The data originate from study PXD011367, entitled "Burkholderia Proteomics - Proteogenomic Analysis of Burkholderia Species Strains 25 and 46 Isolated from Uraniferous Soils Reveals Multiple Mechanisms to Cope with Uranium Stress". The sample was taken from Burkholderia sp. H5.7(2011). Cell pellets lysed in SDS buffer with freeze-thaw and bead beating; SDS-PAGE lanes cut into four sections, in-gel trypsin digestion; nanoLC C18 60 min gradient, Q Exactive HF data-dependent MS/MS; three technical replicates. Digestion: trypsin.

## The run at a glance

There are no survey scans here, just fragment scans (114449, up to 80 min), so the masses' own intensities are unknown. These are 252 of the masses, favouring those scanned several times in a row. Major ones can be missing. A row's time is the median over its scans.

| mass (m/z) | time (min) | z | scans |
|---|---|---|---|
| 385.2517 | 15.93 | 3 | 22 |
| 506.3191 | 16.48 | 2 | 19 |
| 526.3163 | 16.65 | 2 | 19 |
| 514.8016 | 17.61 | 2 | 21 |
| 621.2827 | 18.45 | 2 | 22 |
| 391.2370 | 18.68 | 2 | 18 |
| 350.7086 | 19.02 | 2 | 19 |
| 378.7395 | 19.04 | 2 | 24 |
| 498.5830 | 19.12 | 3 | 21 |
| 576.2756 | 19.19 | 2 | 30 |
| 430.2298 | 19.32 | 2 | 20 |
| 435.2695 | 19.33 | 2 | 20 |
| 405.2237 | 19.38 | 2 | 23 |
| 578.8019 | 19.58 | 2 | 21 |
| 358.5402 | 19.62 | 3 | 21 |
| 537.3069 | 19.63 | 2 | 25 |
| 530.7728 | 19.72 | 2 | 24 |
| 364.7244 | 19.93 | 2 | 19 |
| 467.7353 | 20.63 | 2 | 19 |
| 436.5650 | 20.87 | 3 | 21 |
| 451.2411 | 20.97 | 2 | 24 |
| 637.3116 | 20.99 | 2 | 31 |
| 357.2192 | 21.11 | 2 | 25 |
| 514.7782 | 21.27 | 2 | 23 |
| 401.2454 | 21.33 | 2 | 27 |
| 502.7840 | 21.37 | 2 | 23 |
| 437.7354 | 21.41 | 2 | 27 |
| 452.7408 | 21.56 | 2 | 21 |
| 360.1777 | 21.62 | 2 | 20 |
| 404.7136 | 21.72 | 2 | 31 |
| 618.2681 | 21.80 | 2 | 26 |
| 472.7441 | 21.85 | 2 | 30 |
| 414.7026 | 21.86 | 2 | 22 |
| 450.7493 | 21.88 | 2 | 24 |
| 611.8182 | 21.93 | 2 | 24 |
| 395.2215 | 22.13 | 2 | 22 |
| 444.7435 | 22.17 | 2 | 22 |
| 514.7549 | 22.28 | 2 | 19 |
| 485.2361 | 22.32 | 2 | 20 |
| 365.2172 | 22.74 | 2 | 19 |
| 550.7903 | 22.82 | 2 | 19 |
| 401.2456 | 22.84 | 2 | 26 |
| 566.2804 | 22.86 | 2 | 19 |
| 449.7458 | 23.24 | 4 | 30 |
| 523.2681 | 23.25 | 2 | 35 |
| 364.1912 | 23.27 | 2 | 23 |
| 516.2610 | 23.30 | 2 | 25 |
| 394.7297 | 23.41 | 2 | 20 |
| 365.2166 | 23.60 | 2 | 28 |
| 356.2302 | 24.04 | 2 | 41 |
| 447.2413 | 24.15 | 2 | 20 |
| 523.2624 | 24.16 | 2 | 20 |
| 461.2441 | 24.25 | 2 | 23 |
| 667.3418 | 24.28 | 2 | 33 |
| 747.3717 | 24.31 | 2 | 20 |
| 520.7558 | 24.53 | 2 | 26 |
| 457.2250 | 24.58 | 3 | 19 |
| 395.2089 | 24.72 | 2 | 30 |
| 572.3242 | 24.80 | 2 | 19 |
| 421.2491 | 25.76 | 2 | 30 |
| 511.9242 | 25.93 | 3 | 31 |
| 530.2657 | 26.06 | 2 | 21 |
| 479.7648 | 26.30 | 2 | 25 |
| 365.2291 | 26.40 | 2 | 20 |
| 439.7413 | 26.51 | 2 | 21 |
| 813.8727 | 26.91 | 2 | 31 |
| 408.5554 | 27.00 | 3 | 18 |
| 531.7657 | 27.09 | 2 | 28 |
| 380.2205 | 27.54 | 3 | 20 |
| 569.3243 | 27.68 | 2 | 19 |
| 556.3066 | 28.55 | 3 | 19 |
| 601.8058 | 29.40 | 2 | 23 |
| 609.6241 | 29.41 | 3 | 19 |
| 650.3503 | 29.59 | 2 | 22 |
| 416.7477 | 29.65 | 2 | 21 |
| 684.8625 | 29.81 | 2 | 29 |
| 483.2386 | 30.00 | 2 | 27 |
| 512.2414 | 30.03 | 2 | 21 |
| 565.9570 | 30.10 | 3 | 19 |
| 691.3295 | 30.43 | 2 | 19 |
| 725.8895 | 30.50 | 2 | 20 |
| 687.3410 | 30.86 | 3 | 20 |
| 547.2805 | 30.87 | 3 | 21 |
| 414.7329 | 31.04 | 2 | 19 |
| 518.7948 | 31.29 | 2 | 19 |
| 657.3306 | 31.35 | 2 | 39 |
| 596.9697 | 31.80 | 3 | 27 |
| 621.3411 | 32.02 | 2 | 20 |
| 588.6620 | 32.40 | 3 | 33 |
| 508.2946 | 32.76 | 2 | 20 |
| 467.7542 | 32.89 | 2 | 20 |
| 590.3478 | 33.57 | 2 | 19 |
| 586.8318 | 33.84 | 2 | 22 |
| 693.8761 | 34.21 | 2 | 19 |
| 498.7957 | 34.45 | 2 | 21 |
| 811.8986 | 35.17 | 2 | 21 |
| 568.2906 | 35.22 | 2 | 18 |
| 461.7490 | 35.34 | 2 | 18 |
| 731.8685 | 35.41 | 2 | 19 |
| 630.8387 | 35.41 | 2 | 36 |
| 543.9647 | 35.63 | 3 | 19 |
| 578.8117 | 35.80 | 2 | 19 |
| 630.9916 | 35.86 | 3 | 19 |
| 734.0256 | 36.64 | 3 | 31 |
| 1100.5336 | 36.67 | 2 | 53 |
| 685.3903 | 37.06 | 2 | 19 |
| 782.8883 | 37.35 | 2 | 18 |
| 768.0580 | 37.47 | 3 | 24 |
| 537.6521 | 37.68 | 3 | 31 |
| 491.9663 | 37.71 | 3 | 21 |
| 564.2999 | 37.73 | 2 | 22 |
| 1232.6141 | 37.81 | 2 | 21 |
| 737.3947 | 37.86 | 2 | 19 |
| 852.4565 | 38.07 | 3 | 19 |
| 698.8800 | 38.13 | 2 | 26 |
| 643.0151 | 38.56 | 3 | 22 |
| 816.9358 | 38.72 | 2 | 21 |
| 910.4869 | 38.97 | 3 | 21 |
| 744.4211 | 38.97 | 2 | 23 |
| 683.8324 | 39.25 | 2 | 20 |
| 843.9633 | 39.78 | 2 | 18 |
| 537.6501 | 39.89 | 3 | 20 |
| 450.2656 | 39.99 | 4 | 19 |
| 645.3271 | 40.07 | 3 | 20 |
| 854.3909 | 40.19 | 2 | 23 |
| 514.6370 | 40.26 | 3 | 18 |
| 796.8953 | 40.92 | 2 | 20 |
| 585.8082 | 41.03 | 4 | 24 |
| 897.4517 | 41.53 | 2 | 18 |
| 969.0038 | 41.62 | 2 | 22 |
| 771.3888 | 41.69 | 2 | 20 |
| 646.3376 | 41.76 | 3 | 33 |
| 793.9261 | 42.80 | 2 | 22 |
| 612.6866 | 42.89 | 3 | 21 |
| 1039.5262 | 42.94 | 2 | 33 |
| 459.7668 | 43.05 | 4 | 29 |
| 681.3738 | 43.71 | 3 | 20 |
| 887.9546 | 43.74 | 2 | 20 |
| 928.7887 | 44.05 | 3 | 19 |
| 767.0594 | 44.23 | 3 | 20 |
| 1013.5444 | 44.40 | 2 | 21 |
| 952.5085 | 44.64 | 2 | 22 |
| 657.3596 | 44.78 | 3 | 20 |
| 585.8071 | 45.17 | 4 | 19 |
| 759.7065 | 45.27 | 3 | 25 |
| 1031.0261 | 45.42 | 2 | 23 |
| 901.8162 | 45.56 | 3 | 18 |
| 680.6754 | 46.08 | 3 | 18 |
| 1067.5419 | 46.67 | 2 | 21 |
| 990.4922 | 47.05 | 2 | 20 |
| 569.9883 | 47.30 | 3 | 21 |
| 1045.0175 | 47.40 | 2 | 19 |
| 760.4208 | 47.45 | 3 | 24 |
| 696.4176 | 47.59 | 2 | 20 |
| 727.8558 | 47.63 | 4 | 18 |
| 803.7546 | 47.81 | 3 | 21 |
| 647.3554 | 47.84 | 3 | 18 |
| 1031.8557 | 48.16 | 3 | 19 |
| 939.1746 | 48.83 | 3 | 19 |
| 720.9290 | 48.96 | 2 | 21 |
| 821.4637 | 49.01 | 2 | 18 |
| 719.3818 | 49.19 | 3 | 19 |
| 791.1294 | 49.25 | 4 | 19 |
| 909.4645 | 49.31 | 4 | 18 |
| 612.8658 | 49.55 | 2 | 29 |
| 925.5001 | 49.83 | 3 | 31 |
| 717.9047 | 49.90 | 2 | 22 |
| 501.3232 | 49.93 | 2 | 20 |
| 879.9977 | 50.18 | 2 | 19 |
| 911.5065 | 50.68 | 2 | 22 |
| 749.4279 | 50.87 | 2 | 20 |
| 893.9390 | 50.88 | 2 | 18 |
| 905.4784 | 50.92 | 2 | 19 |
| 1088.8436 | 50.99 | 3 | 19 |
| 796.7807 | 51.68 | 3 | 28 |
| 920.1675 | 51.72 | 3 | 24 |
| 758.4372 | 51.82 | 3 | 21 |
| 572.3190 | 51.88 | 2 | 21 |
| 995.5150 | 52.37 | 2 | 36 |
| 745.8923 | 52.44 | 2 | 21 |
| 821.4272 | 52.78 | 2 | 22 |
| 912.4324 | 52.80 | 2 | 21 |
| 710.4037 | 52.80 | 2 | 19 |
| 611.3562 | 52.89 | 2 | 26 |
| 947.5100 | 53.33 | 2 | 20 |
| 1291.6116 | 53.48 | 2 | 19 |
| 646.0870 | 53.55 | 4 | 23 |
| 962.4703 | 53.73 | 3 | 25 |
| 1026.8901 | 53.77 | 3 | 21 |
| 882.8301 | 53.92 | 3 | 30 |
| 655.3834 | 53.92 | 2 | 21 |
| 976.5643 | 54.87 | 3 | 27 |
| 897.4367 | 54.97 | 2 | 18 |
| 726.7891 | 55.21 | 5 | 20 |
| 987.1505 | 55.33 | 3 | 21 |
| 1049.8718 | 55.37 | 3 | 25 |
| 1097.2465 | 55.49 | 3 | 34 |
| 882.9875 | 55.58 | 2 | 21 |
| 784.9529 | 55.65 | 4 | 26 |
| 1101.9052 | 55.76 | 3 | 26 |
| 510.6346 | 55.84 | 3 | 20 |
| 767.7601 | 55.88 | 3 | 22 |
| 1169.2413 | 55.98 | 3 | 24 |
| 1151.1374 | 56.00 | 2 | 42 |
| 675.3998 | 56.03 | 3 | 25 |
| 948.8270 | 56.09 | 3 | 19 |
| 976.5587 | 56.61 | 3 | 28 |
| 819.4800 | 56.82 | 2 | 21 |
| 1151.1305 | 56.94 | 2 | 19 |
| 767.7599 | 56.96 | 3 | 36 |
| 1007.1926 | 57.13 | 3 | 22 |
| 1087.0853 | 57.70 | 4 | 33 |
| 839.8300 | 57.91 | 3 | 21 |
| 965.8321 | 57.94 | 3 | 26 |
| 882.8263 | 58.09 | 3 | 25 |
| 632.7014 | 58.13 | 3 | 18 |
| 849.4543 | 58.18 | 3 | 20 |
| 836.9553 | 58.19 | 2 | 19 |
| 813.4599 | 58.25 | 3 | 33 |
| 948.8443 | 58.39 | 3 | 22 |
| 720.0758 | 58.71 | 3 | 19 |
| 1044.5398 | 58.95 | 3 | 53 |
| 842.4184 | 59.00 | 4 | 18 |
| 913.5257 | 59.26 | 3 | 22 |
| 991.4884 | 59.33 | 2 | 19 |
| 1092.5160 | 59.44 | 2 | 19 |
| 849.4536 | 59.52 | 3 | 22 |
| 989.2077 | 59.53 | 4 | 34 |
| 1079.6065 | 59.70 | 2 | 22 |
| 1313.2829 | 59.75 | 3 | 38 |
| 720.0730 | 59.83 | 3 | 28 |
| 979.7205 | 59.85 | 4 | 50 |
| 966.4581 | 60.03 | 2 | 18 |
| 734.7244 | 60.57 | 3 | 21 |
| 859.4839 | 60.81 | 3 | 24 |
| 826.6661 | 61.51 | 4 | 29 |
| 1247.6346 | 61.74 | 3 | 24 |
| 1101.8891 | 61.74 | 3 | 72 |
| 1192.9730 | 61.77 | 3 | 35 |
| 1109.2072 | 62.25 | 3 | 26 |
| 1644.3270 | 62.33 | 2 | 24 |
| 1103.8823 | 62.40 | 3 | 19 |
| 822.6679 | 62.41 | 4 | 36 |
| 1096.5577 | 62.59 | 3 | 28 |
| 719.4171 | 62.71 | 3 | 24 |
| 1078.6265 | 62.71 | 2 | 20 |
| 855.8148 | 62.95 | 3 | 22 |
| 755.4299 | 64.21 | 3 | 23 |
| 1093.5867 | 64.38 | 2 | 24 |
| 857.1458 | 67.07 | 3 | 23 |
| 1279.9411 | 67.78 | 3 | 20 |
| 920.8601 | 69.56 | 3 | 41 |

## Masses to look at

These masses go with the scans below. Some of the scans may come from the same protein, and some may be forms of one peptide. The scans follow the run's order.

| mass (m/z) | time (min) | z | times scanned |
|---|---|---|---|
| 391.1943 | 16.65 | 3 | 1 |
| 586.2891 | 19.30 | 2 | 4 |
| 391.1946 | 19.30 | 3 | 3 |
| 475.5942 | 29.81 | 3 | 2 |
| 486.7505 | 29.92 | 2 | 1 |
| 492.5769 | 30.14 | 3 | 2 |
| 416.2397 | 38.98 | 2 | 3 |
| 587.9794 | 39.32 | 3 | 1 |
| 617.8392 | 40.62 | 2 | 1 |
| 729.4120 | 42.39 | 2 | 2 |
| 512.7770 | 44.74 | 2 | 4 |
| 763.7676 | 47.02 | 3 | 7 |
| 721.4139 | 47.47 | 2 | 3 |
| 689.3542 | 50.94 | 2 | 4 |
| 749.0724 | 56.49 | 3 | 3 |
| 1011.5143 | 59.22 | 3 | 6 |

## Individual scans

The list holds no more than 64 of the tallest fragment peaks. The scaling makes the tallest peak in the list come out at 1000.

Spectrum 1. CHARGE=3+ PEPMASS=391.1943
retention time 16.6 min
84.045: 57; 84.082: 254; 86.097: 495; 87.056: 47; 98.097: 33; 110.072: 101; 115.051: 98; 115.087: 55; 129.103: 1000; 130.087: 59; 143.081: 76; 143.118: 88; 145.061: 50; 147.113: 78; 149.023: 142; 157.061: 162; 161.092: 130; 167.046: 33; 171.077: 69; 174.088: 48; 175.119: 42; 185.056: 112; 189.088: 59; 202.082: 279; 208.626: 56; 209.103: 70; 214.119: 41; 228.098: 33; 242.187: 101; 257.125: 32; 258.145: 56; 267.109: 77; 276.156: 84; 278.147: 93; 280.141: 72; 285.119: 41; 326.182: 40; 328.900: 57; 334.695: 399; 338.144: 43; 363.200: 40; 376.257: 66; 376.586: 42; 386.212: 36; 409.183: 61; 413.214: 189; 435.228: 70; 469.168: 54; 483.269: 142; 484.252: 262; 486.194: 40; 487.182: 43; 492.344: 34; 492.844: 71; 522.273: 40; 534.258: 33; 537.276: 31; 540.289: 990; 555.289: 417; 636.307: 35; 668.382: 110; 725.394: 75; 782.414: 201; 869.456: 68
Match: SNTSGGLAAHEK [0.99]
Protein: Phenylalanine--tRNA ligase beta subunit (pheT, A0A124SR75, Burkholderia cepacia)
Fragment matches: 129.103 (y1-H2O), 86.097 (imm L/I), 555.289 (y5), 334.695 (y6++), 202.082 (b2), 484.252 (y4), 84.082 (imm K-NH3), 782.414 (y8), 413.214 (y3), 161.092 (int TS-CO), 185.056 (b2-NH3), 668.382 (y6), 110.072 (imm H), 115.051 (int GG), 278.147 (y5++), 276.156 (y2), 147.113 (y1), 267.109 (int HE), 143.081 (int AA), 725.394 (y7), 280.141 (int AAH), 209.103 (int AH), 435.228 (y9++), 171.077 (int TS-H2O), 869.456 (y9), 409.183 (int AAHE), 189.088 (int TS), 130.087 (y1-NH3), 84.045 (imm E-H2O), 258.145 (y2-H2O), 115.087 (int AA-CO), 145.061 (int SG), 174.088 (a2), 87.056 (imm N), 487.182 (b6-NH3), 338.144 (int AHE), 285.119 (b3-H2O), 326.182 (y6-NH3++), 363.200 (y7++), 486.194 (b6-H2O), 534.258 (y11-NH3++), 537.276 (y5-H2O)

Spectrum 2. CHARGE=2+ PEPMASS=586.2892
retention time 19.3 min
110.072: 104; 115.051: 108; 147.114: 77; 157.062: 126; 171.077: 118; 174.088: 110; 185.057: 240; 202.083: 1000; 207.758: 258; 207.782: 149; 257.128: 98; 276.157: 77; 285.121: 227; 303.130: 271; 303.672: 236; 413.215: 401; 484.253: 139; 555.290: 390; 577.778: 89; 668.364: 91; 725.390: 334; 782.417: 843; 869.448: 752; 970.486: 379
The same neutral mass as scan 1, in a different charge state, but 3 min later. Shared peaks include scan 1's y1, y2, y3, y4, y5, y7, y8 and y9.
Match: SNTSGGLAAHEK [0.99]
Protein: Phenylalanine--tRNA ligase beta subunit (pheT, A0A124SR75, Burkholderia cepacia)
Fragment matches: 202.083 (b2), 782.417 (y8), 869.448 (y9), 413.215 (y3), 555.290 (y5), 970.486 (y10), 725.390 (y7), 303.130 (b3), 185.057 (b2-NH3), 285.121 (b3-H2O), 484.253 (y4), 174.088 (a2), 115.051 (int GG), 110.072 (imm H), 577.778 (precursor-NH3++), 147.114 (y1), 276.157 (y2)

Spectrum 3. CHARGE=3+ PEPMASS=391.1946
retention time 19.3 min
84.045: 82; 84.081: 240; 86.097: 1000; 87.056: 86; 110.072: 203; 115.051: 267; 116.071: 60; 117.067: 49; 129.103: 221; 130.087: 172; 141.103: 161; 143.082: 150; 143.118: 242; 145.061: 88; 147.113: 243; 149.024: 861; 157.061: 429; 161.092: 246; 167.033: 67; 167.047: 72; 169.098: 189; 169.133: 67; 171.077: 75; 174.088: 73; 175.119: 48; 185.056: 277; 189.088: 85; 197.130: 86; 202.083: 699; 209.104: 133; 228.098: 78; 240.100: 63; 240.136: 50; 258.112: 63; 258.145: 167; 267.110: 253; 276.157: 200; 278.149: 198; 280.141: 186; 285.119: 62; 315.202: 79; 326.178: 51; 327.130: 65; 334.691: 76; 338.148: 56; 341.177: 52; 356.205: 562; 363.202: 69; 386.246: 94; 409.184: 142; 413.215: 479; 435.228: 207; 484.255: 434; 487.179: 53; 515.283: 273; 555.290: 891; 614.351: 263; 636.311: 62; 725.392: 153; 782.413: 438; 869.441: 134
The same precursor as scan 1, but 3 min later. The peaks in common include scan 1's y5, y5++, y6++, y7, y7++, y8, y9 and y9++.
Match: SNTSGGLAAHEK [0.99]
Protein: Phenylalanine--tRNA ligase beta subunit (pheT, A0A124SR75, Burkholderia cepacia)
Fragment matches: 86.097 (imm L/I), 555.290 (y5), 202.083 (b2), 413.215 (y3), 782.413 (y8), 484.255 (y4), 185.056 (b2-NH3), 115.051 (int GG), 267.110 (int HE), 161.092 (int TS-CO), 147.113 (y1), 84.081 (imm K-NH3), 129.103 (y1-H2O), 435.228 (y9++), 110.072 (imm H), 276.157 (y2), 278.149 (y5++), 280.141 (int AAH), 130.087 (y1-NH3), 258.145 (y2-H2O), 725.392 (y7), 143.082 (int AA), 409.184 (int AAHE), 869.441 (y9), 209.104 (int AH), 145.061 (int SG), 87.056 (imm N), 189.088 (int TS), 84.045 (imm E-H2O), 334.691 (y6++), 171.077 (int TS-H2O), 174.088 (a2), 363.202 (y7++), 285.119 (b3-H2O), 338.148 (int AHE), 487.179 (b6-NH3), 326.178 (y6-NH3++), 117.067 (int SG-CO)

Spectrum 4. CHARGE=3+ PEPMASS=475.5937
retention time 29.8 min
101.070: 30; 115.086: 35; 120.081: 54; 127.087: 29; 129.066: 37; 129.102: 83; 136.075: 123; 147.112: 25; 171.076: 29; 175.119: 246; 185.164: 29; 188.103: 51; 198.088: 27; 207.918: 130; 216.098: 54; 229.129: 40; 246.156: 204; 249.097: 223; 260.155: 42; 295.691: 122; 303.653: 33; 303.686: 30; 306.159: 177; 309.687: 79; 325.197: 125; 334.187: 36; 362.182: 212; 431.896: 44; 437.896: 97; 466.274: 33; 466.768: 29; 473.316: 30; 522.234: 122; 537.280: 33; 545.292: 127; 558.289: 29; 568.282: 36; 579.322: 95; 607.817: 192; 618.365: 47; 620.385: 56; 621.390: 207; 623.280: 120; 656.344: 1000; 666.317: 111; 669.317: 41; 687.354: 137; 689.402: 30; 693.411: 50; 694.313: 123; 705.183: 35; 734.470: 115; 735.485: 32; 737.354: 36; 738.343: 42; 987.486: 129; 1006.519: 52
Match: IPARPPVATSEMR [0.99]
Protein: Phenylalanine--tRNA ligase beta subunit (pheT, A0A124SR75, Burkholderia cepacia)
Fragment matches: 656.344 (y12++), 175.119 (y1), 607.817 (y11++), 306.159 (y2), 987.486 (y9), 325.197 (int PAR), 694.313 (y6), 522.234 (y4), 623.280 (y5), 437.896 (y12+++)

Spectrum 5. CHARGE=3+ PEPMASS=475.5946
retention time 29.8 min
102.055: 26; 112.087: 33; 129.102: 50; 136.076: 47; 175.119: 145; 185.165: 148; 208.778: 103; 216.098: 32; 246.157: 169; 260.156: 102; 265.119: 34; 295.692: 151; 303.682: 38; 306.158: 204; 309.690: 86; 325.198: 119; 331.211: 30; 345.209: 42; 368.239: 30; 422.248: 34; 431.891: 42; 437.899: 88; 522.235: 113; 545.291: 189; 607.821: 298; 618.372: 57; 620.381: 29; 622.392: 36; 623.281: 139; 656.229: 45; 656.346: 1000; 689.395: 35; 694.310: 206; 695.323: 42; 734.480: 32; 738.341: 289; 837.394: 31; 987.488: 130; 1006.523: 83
The same precursor as scan 4 and at about the same time. The peaks in common include scan 4's y2, y4, y5, y6, y9, y11++, y12++ and y12+++.
Match: IPARPPVATSEMR [0.99]
Protein: Phenylalanine--tRNA ligase beta subunit (pheT, A0A124SR75, Burkholderia cepacia)
Fragment matches: 656.346 (y12++), 607.821 (y11++), 694.310 (y6), 306.158 (y2), 175.119 (y1), 623.281 (y5), 987.488 (y9), 325.198 (int PAR), 522.235 (y4), 437.899 (y12+++), 618.372 (int PARPPV), 422.248 (int PARP), 112.087 (imm R-NH3), 102.055 (imm E)

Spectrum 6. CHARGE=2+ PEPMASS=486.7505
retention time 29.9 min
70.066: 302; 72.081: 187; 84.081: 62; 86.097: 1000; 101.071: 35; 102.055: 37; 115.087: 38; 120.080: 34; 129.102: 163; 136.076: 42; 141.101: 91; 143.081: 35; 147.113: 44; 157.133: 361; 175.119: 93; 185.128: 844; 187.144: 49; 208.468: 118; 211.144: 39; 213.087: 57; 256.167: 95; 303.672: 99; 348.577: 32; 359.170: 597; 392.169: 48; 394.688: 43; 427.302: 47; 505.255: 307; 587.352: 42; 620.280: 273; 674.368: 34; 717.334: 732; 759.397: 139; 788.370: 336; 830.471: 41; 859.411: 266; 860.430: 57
Match: IAAPDLC(+57.02)GR [0.99]
Protein: Phenylalanine--tRNA ligase beta subunit (pheT, A0A124SR75, Burkholderia cepacia)
Fragment matches: 86.097 (imm L/I), 185.128 (b2), 717.334 (y6), 359.170 (y6++), 157.133 (a2), 788.370 (y7), 505.255 (y4), 70.066 (imm P), 620.280 (y5), 859.411 (y8), 256.167 (b3), 175.119 (y1), 213.087 (int PD), 392.169 (y3), 394.688 (y7++), 115.087 (int AA-CO), 143.081 (int AA)

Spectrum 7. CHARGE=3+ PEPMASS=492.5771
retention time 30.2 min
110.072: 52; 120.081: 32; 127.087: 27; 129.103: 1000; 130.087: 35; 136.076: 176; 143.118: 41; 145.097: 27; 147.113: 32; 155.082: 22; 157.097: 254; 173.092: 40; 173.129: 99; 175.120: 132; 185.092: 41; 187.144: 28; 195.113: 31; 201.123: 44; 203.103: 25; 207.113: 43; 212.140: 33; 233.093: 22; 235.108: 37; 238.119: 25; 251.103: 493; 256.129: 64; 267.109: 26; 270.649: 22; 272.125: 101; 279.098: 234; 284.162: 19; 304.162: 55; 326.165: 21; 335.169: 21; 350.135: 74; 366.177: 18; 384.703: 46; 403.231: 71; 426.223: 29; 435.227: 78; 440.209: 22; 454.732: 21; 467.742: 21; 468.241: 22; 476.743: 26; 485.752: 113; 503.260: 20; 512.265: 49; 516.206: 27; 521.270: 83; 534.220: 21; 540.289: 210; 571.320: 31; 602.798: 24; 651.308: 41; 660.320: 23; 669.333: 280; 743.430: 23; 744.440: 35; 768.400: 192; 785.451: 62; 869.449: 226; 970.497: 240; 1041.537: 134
Match: GVDYATTVEHVER [0.99]
Protein: Phenylalanine--tRNA ligase beta subunit (pheT, A0A124SR75, Burkholderia cepacia)
Fragment matches: 129.103 (a2), 251.103 (int DY-CO), 669.333 (y5), 157.097 (b2), 970.497 (y8), 279.098 (int DY), 869.449 (y7), 540.289 (y4), 768.400 (y6), 136.076 (imm Y), 1041.537 (y9), 175.120 (y1), 485.752 (y8++), 272.125 (b3), 173.129 (int TV-CO), 521.270 (y9++), 435.227 (y7++), 350.135 (int DYA), 403.231 (y3), 304.162 (y2), 110.072 (imm H), 512.265 (y9-H2O++), 384.703 (y6++), 201.123 (int TV), 207.113 (int YA-CO), 651.308 (b12++), 185.092 (int TT-H2O), 173.092 (int AT), 235.108 (int YA), 426.223 (y7-H2O++), 145.097 (int AT-CO), 476.743 (y8-H2O++), 267.109 (int EH), 203.103 (int TT), 602.798 (y10++), 660.320 (y11++), 155.082 (int AT-H2O), 270.649 (y4++), 326.165 (y5-H2O++), 335.169 (y5++), 366.177 (int VEH)

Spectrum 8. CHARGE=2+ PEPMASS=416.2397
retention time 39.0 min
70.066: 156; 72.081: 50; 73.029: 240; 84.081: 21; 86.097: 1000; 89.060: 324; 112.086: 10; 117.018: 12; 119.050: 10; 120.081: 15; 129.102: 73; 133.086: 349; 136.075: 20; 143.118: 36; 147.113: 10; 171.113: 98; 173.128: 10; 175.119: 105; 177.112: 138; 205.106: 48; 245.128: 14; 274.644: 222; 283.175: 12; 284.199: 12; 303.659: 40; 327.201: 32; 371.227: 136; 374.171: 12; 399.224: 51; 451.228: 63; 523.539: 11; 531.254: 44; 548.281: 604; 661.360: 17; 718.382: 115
Match: LGLPFER [0.98]
Protein: Phenylalanine--tRNA ligase beta subunit (pheT, A0A124SR75, Burkholderia cepacia)
Fragment matches: 86.097 (imm L/I), 548.281 (y4), 274.644 (y4++), 70.066 (imm P), 718.382 (y6), 175.119 (y1), 171.113 (b2), 451.228 (y3), 531.254 (y4-NH3), 143.118 (a2), 661.360 (y5), 120.081 (imm F), 245.128 (int PF), 374.171 (int PFE), 284.199 (b3), 112.086 (imm R-NH3)

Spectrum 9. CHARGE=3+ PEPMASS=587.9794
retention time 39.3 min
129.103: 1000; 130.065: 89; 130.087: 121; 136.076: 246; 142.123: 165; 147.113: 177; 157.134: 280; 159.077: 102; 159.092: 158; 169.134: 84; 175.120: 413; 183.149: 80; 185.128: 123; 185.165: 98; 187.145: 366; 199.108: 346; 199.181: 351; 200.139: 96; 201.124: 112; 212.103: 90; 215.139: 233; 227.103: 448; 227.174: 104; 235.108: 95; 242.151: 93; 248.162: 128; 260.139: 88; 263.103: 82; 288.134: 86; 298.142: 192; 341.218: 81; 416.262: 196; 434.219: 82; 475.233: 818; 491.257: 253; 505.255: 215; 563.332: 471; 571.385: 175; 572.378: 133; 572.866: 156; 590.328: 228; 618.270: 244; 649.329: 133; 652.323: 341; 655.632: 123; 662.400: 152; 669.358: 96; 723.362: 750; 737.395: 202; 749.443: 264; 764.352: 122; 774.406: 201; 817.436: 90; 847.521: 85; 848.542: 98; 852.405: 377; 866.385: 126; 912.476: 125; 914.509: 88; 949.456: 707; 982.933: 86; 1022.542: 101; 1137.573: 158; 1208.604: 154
Match: LTPNKADC(+57.02)LSVFGIAR [0.99]
Protein: Phenylalanine--tRNA ligase beta subunit (pheT, A0A124SR75, Burkholderia cepacia)
Fragment matches: 723.362 (b7-NH3), 563.332 (y5), 175.120 (y1), 187.145 (a2), 215.139 (b2), 774.406 (y14++), 416.262 (y4), 1137.573 (y10), 1208.604 (y11), 662.400 (y6), 1022.542 (y9), 242.151 (int GIA)

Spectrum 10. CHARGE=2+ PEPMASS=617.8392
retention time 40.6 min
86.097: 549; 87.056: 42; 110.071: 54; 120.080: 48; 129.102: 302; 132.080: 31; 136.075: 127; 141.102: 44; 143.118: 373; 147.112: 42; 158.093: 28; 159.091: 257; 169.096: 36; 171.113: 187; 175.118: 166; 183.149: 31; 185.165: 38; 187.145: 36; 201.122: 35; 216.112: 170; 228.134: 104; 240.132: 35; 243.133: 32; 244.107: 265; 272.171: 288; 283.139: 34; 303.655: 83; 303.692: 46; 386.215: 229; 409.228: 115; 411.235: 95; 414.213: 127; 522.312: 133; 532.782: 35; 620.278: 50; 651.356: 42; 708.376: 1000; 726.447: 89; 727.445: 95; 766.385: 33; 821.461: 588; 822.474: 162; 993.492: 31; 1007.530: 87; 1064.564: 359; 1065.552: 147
Match: AVGWIGELHPR [0.99]
Protein: Phenylalanine--tRNA ligase beta subunit (pheT, A0A124SR75, Burkholderia cepacia)
Fragment matches: 708.376 (y6), 821.461 (y7), 86.097 (imm L/I), 143.118 (a2), 1064.564 (y9), 272.171 (y2), 244.107 (int GW), 159.091 (imm W), 386.215 (a4), 171.113 (b2), 216.112 (int GW-CO), 175.118 (y1), 522.312 (y4), 414.213 (b4), 409.228 (y3), 228.134 (b3), 411.235 (y7++), 1007.530 (y8), 110.071 (imm H), 651.356 (y5), 532.782 (y9++), 243.133 (int EL), 158.093 (y1-NH3)

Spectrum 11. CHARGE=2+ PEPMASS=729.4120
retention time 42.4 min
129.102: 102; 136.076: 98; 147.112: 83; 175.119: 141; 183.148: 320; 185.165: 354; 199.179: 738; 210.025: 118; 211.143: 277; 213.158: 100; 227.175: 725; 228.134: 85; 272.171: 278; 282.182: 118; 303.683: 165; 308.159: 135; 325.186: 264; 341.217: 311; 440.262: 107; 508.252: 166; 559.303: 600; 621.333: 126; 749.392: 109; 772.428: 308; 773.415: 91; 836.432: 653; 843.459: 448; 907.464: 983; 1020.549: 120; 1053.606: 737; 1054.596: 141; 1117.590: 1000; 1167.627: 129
Match: LLNPIASQLSVM(+15.99)R [0.99]
Protein: Phenylalanine--tRNA ligase beta subunit (pheT, A0A124SR75, Burkholderia cepacia)
Fragment matches: 1117.590 (y10), 907.464 (y8), 199.179 (a2), 1053.606 (y10-CH4SO), 227.175 (b2), 836.432 (y7), 559.303 (y10++), 183.148 (int PI-CO), 341.217 (b3), 772.428 (y7-CH4SO), 211.143 (int PI), 325.186 (int LNP), 508.252 (y4), 175.119 (y1), 621.333 (y5), 1020.549 (y9), 282.182 (int PIA), 749.392 (y6), 228.134 (int LN)

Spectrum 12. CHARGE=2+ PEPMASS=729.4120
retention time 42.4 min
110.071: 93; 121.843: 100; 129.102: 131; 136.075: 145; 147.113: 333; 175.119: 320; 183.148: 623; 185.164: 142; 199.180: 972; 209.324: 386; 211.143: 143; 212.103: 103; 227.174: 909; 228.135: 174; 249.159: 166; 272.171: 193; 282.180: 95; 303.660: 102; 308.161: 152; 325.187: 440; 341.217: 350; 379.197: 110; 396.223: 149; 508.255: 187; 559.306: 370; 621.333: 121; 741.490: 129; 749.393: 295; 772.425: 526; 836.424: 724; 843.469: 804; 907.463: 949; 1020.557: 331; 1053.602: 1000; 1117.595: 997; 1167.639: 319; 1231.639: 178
The same precursor as scan 11 and at about the same time. Shared peaks include that scan's y4, y5, y6, y7, y8, y9, y10 and y10++.
Match: LLNPIASQLSVM(+15.99)R [0.99]
Protein: Phenylalanine--tRNA ligase beta subunit (pheT, A0A124SR75, Burkholderia cepacia)
Fragment matches: 1053.602 (y10-CH4SO), 1117.595 (y10), 199.180 (a2), 907.463 (y8), 227.174 (b2), 843.469 (y8-CH4SO), 836.424 (y7), 183.148 (int PI-CO), 772.425 (y7-CH4SO), 325.187 (int LNP), 559.306 (y10++), 341.217 (b3), 1020.557 (y9), 175.119 (y1), 1167.639 (y11-CH4SO), 749.393 (y6), 508.255 (y4), 1231.639 (y11), 228.135 (int LN), 396.223 (int NPIA), 211.143 (int PI), 621.333 (y5), 212.103 (int NP), 282.180 (int PIA)

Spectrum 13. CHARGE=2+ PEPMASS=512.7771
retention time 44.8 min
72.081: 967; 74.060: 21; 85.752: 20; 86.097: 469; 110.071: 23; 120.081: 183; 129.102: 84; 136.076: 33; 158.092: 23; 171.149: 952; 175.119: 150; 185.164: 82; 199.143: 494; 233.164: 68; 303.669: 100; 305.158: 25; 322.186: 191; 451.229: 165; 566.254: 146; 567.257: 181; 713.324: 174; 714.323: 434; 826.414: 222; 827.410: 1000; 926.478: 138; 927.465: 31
Match: VVLFDEFR [0.99]
Protein: Phenylalanine--tRNA ligase beta subunit (pheT, A0A124SR75, Burkholderia cepacia)
Fragment matches: 72.081 (imm V), 171.149 (a2), 199.143 (b2), 86.097 (imm L/I), 826.414 (y6), 322.186 (y2), 120.081 (imm F), 713.324 (y5), 451.229 (y3), 175.119 (y1), 566.254 (y4), 305.158 (y2-NH3), 158.092 (y1-NH3)

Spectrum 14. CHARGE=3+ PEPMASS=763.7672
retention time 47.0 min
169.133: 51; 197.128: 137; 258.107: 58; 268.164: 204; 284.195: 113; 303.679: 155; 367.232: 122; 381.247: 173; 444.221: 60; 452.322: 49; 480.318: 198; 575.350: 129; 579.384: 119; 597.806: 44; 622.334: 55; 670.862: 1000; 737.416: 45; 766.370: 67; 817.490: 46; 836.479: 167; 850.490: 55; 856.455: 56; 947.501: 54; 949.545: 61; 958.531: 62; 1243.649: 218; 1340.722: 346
Match: VPVALVGAELPPAEEGGKPFAIK [0.90]
Protein: Phenylalanine--tRNA ligase beta subunit (pheT, A0A124SR75, Burkholderia cepacia)
Fragment matches: 670.862 (y13++), 1340.722 (y13), 1243.649 (y12), 268.164 (int PVA), 480.318 (b5), 381.247 (int PVAL), 836.479 (b9), 197.128 (b2), 575.350 (y5), 367.232 (b4), 579.384 (b6), 284.195 (int VAL), 258.107 (int GAE), 622.334 (y12++), 169.133 (a2), 452.322 (a5), 817.490 (y8)

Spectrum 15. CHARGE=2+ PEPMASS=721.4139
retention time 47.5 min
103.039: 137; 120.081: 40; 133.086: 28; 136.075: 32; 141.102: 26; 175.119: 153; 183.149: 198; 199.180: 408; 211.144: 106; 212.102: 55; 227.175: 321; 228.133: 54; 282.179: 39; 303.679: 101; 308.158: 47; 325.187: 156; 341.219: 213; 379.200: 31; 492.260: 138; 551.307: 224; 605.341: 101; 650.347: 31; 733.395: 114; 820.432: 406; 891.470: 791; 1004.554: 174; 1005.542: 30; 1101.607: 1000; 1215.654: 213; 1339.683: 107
Compared with scan 11, this peptide measures about 16.00 Da lighter. Shared peaks include scan 11's b2, b3 and y1. Shifted by that mass: that scan's y4 to 492.260, y5 to 605.341, y6 to 733.395, y7 to 820.432, y8 to 891.470.
Match: LLNPIASQLSVMR [0.99]
Protein: Phenylalanine--tRNA ligase beta subunit (pheT, A0A124SR75, Burkholderia cepacia)
Fragment matches: 1101.607 (y10), 891.470 (y8), 199.180 (a2), 820.432 (y7), 227.175 (b2), 551.307 (y10++), 1215.654 (y11), 341.219 (b3), 183.149 (int PI-CO), 1004.554 (y9), 325.187 (int LNP), 175.119 (y1), 492.260 (y4), 733.395 (y6), 211.144 (int PI), 605.341 (y5), 212.102 (int NP), 228.133 (int LN), 282.179 (int PIA)

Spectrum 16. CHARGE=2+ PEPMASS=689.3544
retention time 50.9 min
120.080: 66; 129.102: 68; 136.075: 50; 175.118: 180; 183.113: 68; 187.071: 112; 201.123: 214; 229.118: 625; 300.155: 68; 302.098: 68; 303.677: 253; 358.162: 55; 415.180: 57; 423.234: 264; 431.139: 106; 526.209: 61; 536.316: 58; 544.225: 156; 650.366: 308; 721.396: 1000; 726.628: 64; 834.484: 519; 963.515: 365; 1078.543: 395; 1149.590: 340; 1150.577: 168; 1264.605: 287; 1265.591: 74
Match: IDADEIANIFTR [0.99]
Protein: a variant or close relative of Phenylalanine--tRNA ligase beta subunit (pheT, A0A124SR75, Burkholderia cepacia)
Fragment matches: 721.396 (y6), 229.118 (b2), 834.484 (y7), 1078.543 (y9), 963.515 (y8), 1149.590 (y10), 650.366 (y5), 1264.605 (y11), 423.234 (y3), 201.123 (a2), 175.118 (y1), 544.225 (b5), 187.071 (int DA), 431.139 (int DADE), 302.098 (int DAD), 300.155 (b3), 120.080 (imm F), 526.209 (b5-H2O), 536.316 (y4), 415.180 (b4), 358.162 (int DEI)

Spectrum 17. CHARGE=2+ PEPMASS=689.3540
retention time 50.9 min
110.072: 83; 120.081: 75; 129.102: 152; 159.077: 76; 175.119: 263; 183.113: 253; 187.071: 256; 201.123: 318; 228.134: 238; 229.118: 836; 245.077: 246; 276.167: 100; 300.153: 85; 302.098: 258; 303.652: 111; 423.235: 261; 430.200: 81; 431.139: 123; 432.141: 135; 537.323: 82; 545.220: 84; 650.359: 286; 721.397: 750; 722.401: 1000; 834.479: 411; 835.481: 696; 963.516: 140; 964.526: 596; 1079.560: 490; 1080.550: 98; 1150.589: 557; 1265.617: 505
The same precursor as scan 16 and at about the same time. Shared peaks include that scan's b2, b3, y1, y3, y5, y6, y7 and y8.
Match: IDADEIANIFTR [0.99]
Protein: a variant or close relative of Phenylalanine--tRNA ligase beta subunit (pheT, A0A124SR75, Burkholderia cepacia)
Fragment matches: 229.118 (b2), 721.397 (y6), 834.479 (y7), 201.123 (a2), 650.359 (y5), 175.119 (y1), 423.235 (y3), 302.098 (int DAD), 963.516 (y8), 431.139 (int DADE), 276.167 (y2), 300.153 (b3), 120.081 (imm F)

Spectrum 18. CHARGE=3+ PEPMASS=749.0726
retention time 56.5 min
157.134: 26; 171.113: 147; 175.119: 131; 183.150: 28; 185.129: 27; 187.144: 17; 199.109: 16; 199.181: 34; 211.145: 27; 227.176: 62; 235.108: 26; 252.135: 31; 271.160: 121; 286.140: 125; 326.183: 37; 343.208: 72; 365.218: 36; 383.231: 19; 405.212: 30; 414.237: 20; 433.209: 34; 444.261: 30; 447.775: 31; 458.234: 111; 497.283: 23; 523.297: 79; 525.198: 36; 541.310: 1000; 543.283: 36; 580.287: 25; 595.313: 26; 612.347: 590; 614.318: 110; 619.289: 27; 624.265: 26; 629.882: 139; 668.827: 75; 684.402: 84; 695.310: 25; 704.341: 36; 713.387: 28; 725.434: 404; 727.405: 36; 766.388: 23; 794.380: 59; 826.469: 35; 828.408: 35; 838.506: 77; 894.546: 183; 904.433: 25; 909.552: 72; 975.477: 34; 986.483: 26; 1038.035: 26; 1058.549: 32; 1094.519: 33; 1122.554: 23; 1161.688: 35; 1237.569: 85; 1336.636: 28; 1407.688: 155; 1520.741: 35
Match: AVDFFDVKGDLEALLAPVAVR [0.85]; another sequence or form [0.15]
Protein: Phenylalanine--tRNA ligase beta subunit (pheT, A0A124SR75, Burkholderia cepacia)
Fragment matches: 1407.688 (b13), 171.113 (b2), 175.119 (y1), 286.140 (b3), 668.827 (b12++), 794.380 (b7), 704.341 (b13++), 1520.741 (b14), 433.209 (b4), 1094.519 (b10), 405.212 (a4), 1336.636 (b12), 580.287 (b5), 695.310 (b6)

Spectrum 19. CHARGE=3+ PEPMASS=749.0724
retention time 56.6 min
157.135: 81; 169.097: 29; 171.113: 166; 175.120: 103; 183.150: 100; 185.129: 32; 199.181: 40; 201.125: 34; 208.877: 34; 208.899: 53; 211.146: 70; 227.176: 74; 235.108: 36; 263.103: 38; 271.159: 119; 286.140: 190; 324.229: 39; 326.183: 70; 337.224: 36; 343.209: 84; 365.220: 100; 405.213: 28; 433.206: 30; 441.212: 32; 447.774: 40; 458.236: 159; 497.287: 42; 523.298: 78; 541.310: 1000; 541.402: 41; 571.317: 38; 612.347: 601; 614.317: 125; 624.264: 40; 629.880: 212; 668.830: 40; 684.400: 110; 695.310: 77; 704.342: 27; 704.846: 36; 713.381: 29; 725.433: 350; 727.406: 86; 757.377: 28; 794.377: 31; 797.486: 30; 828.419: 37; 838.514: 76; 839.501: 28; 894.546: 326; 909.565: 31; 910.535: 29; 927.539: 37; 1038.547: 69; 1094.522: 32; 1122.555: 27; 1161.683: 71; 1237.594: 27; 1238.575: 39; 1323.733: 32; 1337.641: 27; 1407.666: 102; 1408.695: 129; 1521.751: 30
Same precursor as scan 18 and at about the same time. Recurring here: that scan's b4, b6, b7, b10, b12++, b13, b13++ and y1.
Match: AVDFFDVKGDLEALLAPVAVR [0.50]; another sequence or form [0.50]
Protein: Phenylalanine--tRNA ligase beta subunit (pheT, A0A124SR75, Burkholderia cepacia), if the peptide is right
Fragment matches: 286.140 (b3), 171.113 (b2), 175.120 (y1), 1407.666 (b13), 695.310 (b6), 668.830 (b12++), 704.846 (b13++ isotope), 1094.522 (b10), 794.377 (b7), 433.206 (b4), 405.213 (a4), 704.342 (b13++)

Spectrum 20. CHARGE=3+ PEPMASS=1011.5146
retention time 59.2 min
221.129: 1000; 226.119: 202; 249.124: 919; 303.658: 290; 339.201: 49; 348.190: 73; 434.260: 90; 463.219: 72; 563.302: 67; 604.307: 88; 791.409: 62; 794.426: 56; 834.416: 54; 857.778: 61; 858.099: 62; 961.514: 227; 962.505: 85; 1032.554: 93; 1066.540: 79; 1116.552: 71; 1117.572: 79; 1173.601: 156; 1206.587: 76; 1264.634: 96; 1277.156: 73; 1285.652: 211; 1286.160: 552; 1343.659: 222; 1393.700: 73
Match: TFVDPQLTTDELSHALTMAGLEVESLSK [0.90]
Protein: Phenylalanine--tRNA ligase beta subunit (pheT, A0A124SR75, Burkholderia cepacia)
Fragment matches: 221.129 (a2), 249.124 (b2), 1286.160 (y24++ isotope), 961.514 (y9), 1343.659 (b25++), 1285.652 (y24++), 226.119 (int PQ), 1264.634 (y12), 1032.554 (y10), 434.260 (y4), 1277.156 (y24-NH3++), 348.190 (b3), 463.219 (b4), 1116.552 (y21++), 563.302 (y5), 791.409 (y7), 339.201 (int PQL)

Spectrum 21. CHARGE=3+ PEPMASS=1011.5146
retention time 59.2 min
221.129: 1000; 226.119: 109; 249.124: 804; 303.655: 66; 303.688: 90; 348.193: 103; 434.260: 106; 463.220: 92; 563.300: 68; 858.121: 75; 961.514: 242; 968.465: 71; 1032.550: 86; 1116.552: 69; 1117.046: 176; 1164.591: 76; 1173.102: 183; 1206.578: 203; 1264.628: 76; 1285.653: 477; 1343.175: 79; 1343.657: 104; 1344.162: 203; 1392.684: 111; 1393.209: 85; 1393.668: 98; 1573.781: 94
Same precursor as scan 20 and at about the same time. The peaks in common include scan 20's b25++, y4, y5, y9, y10, y12, y21++ and y24++.
Match: TFVDPQLTTDELSHALTMAGLEVESLSK [0.90]
Protein: Phenylalanine--tRNA ligase beta subunit (pheT, A0A124SR75, Burkholderia cepacia)
Fragment matches: 221.129 (a2), 249.124 (b2), 1285.653 (y24++), 961.514 (y9), 1344.162 (b25++ isotope), 1173.102 (y22++), 1117.046 (y21++ isotope), 1392.684 (y26++), 226.119 (int PQ), 434.260 (y4), 1343.657 (b25++), 348.193 (b3), 463.220 (b4), 1032.550 (y10), 1343.175 (y25++), 1164.591 (y22-NH3++), 1264.628 (y12), 1116.552 (y21++), 563.300 (y5)

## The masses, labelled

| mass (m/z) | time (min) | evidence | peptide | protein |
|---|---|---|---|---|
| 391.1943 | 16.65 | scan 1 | SNTSGGLAAHEK | pheT |
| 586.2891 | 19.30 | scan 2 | SNTSGGLAAHEK | pheT |
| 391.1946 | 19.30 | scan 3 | SNTSGGLAAHEK | pheT |
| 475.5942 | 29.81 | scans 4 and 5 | IPARPPVATSEMR | pheT |
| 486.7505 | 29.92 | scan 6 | IAAPDLC(+57.02)GR | pheT |
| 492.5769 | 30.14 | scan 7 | GVDYATTVEHVER | pheT |
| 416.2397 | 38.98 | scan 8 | LGLPFER | pheT |
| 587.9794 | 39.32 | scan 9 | LTPNKADC(+57.02)LSVFGIAR | pheT |
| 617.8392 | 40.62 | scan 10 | AVGWIGELHPR | pheT |
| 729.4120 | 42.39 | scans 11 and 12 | LLNPIASQLSVM(+15.99)R | pheT |
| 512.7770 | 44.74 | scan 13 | VVLFDEFR | pheT |
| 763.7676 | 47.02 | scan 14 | VPVALVGAELPPAEEGGKPFAIK | pheT |
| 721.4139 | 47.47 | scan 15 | LLNPIASQLSVMR | pheT |
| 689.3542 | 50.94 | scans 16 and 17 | IDADEIANIFTR | a variant or close relative of pheT |
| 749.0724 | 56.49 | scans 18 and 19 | AVDFFDVKGDLEALLAPVAVR | pheT |
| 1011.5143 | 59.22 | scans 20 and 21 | TFVDPQLTTDELSHALTMAGLEVESLSK | pheT |

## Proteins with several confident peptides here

- Scans 1, 2, 3, 4, 5, 6, 7, 8, 9, 10, 11, 12, 13, 14, 15, 16, 17, 18, 20 and 21: 13 peptides of Phenylalanine--tRNA ligase beta subunit (pheT, A0A124SR75, Burkholderia cepacia) or of its close relatives. Scan 19 may belong here too.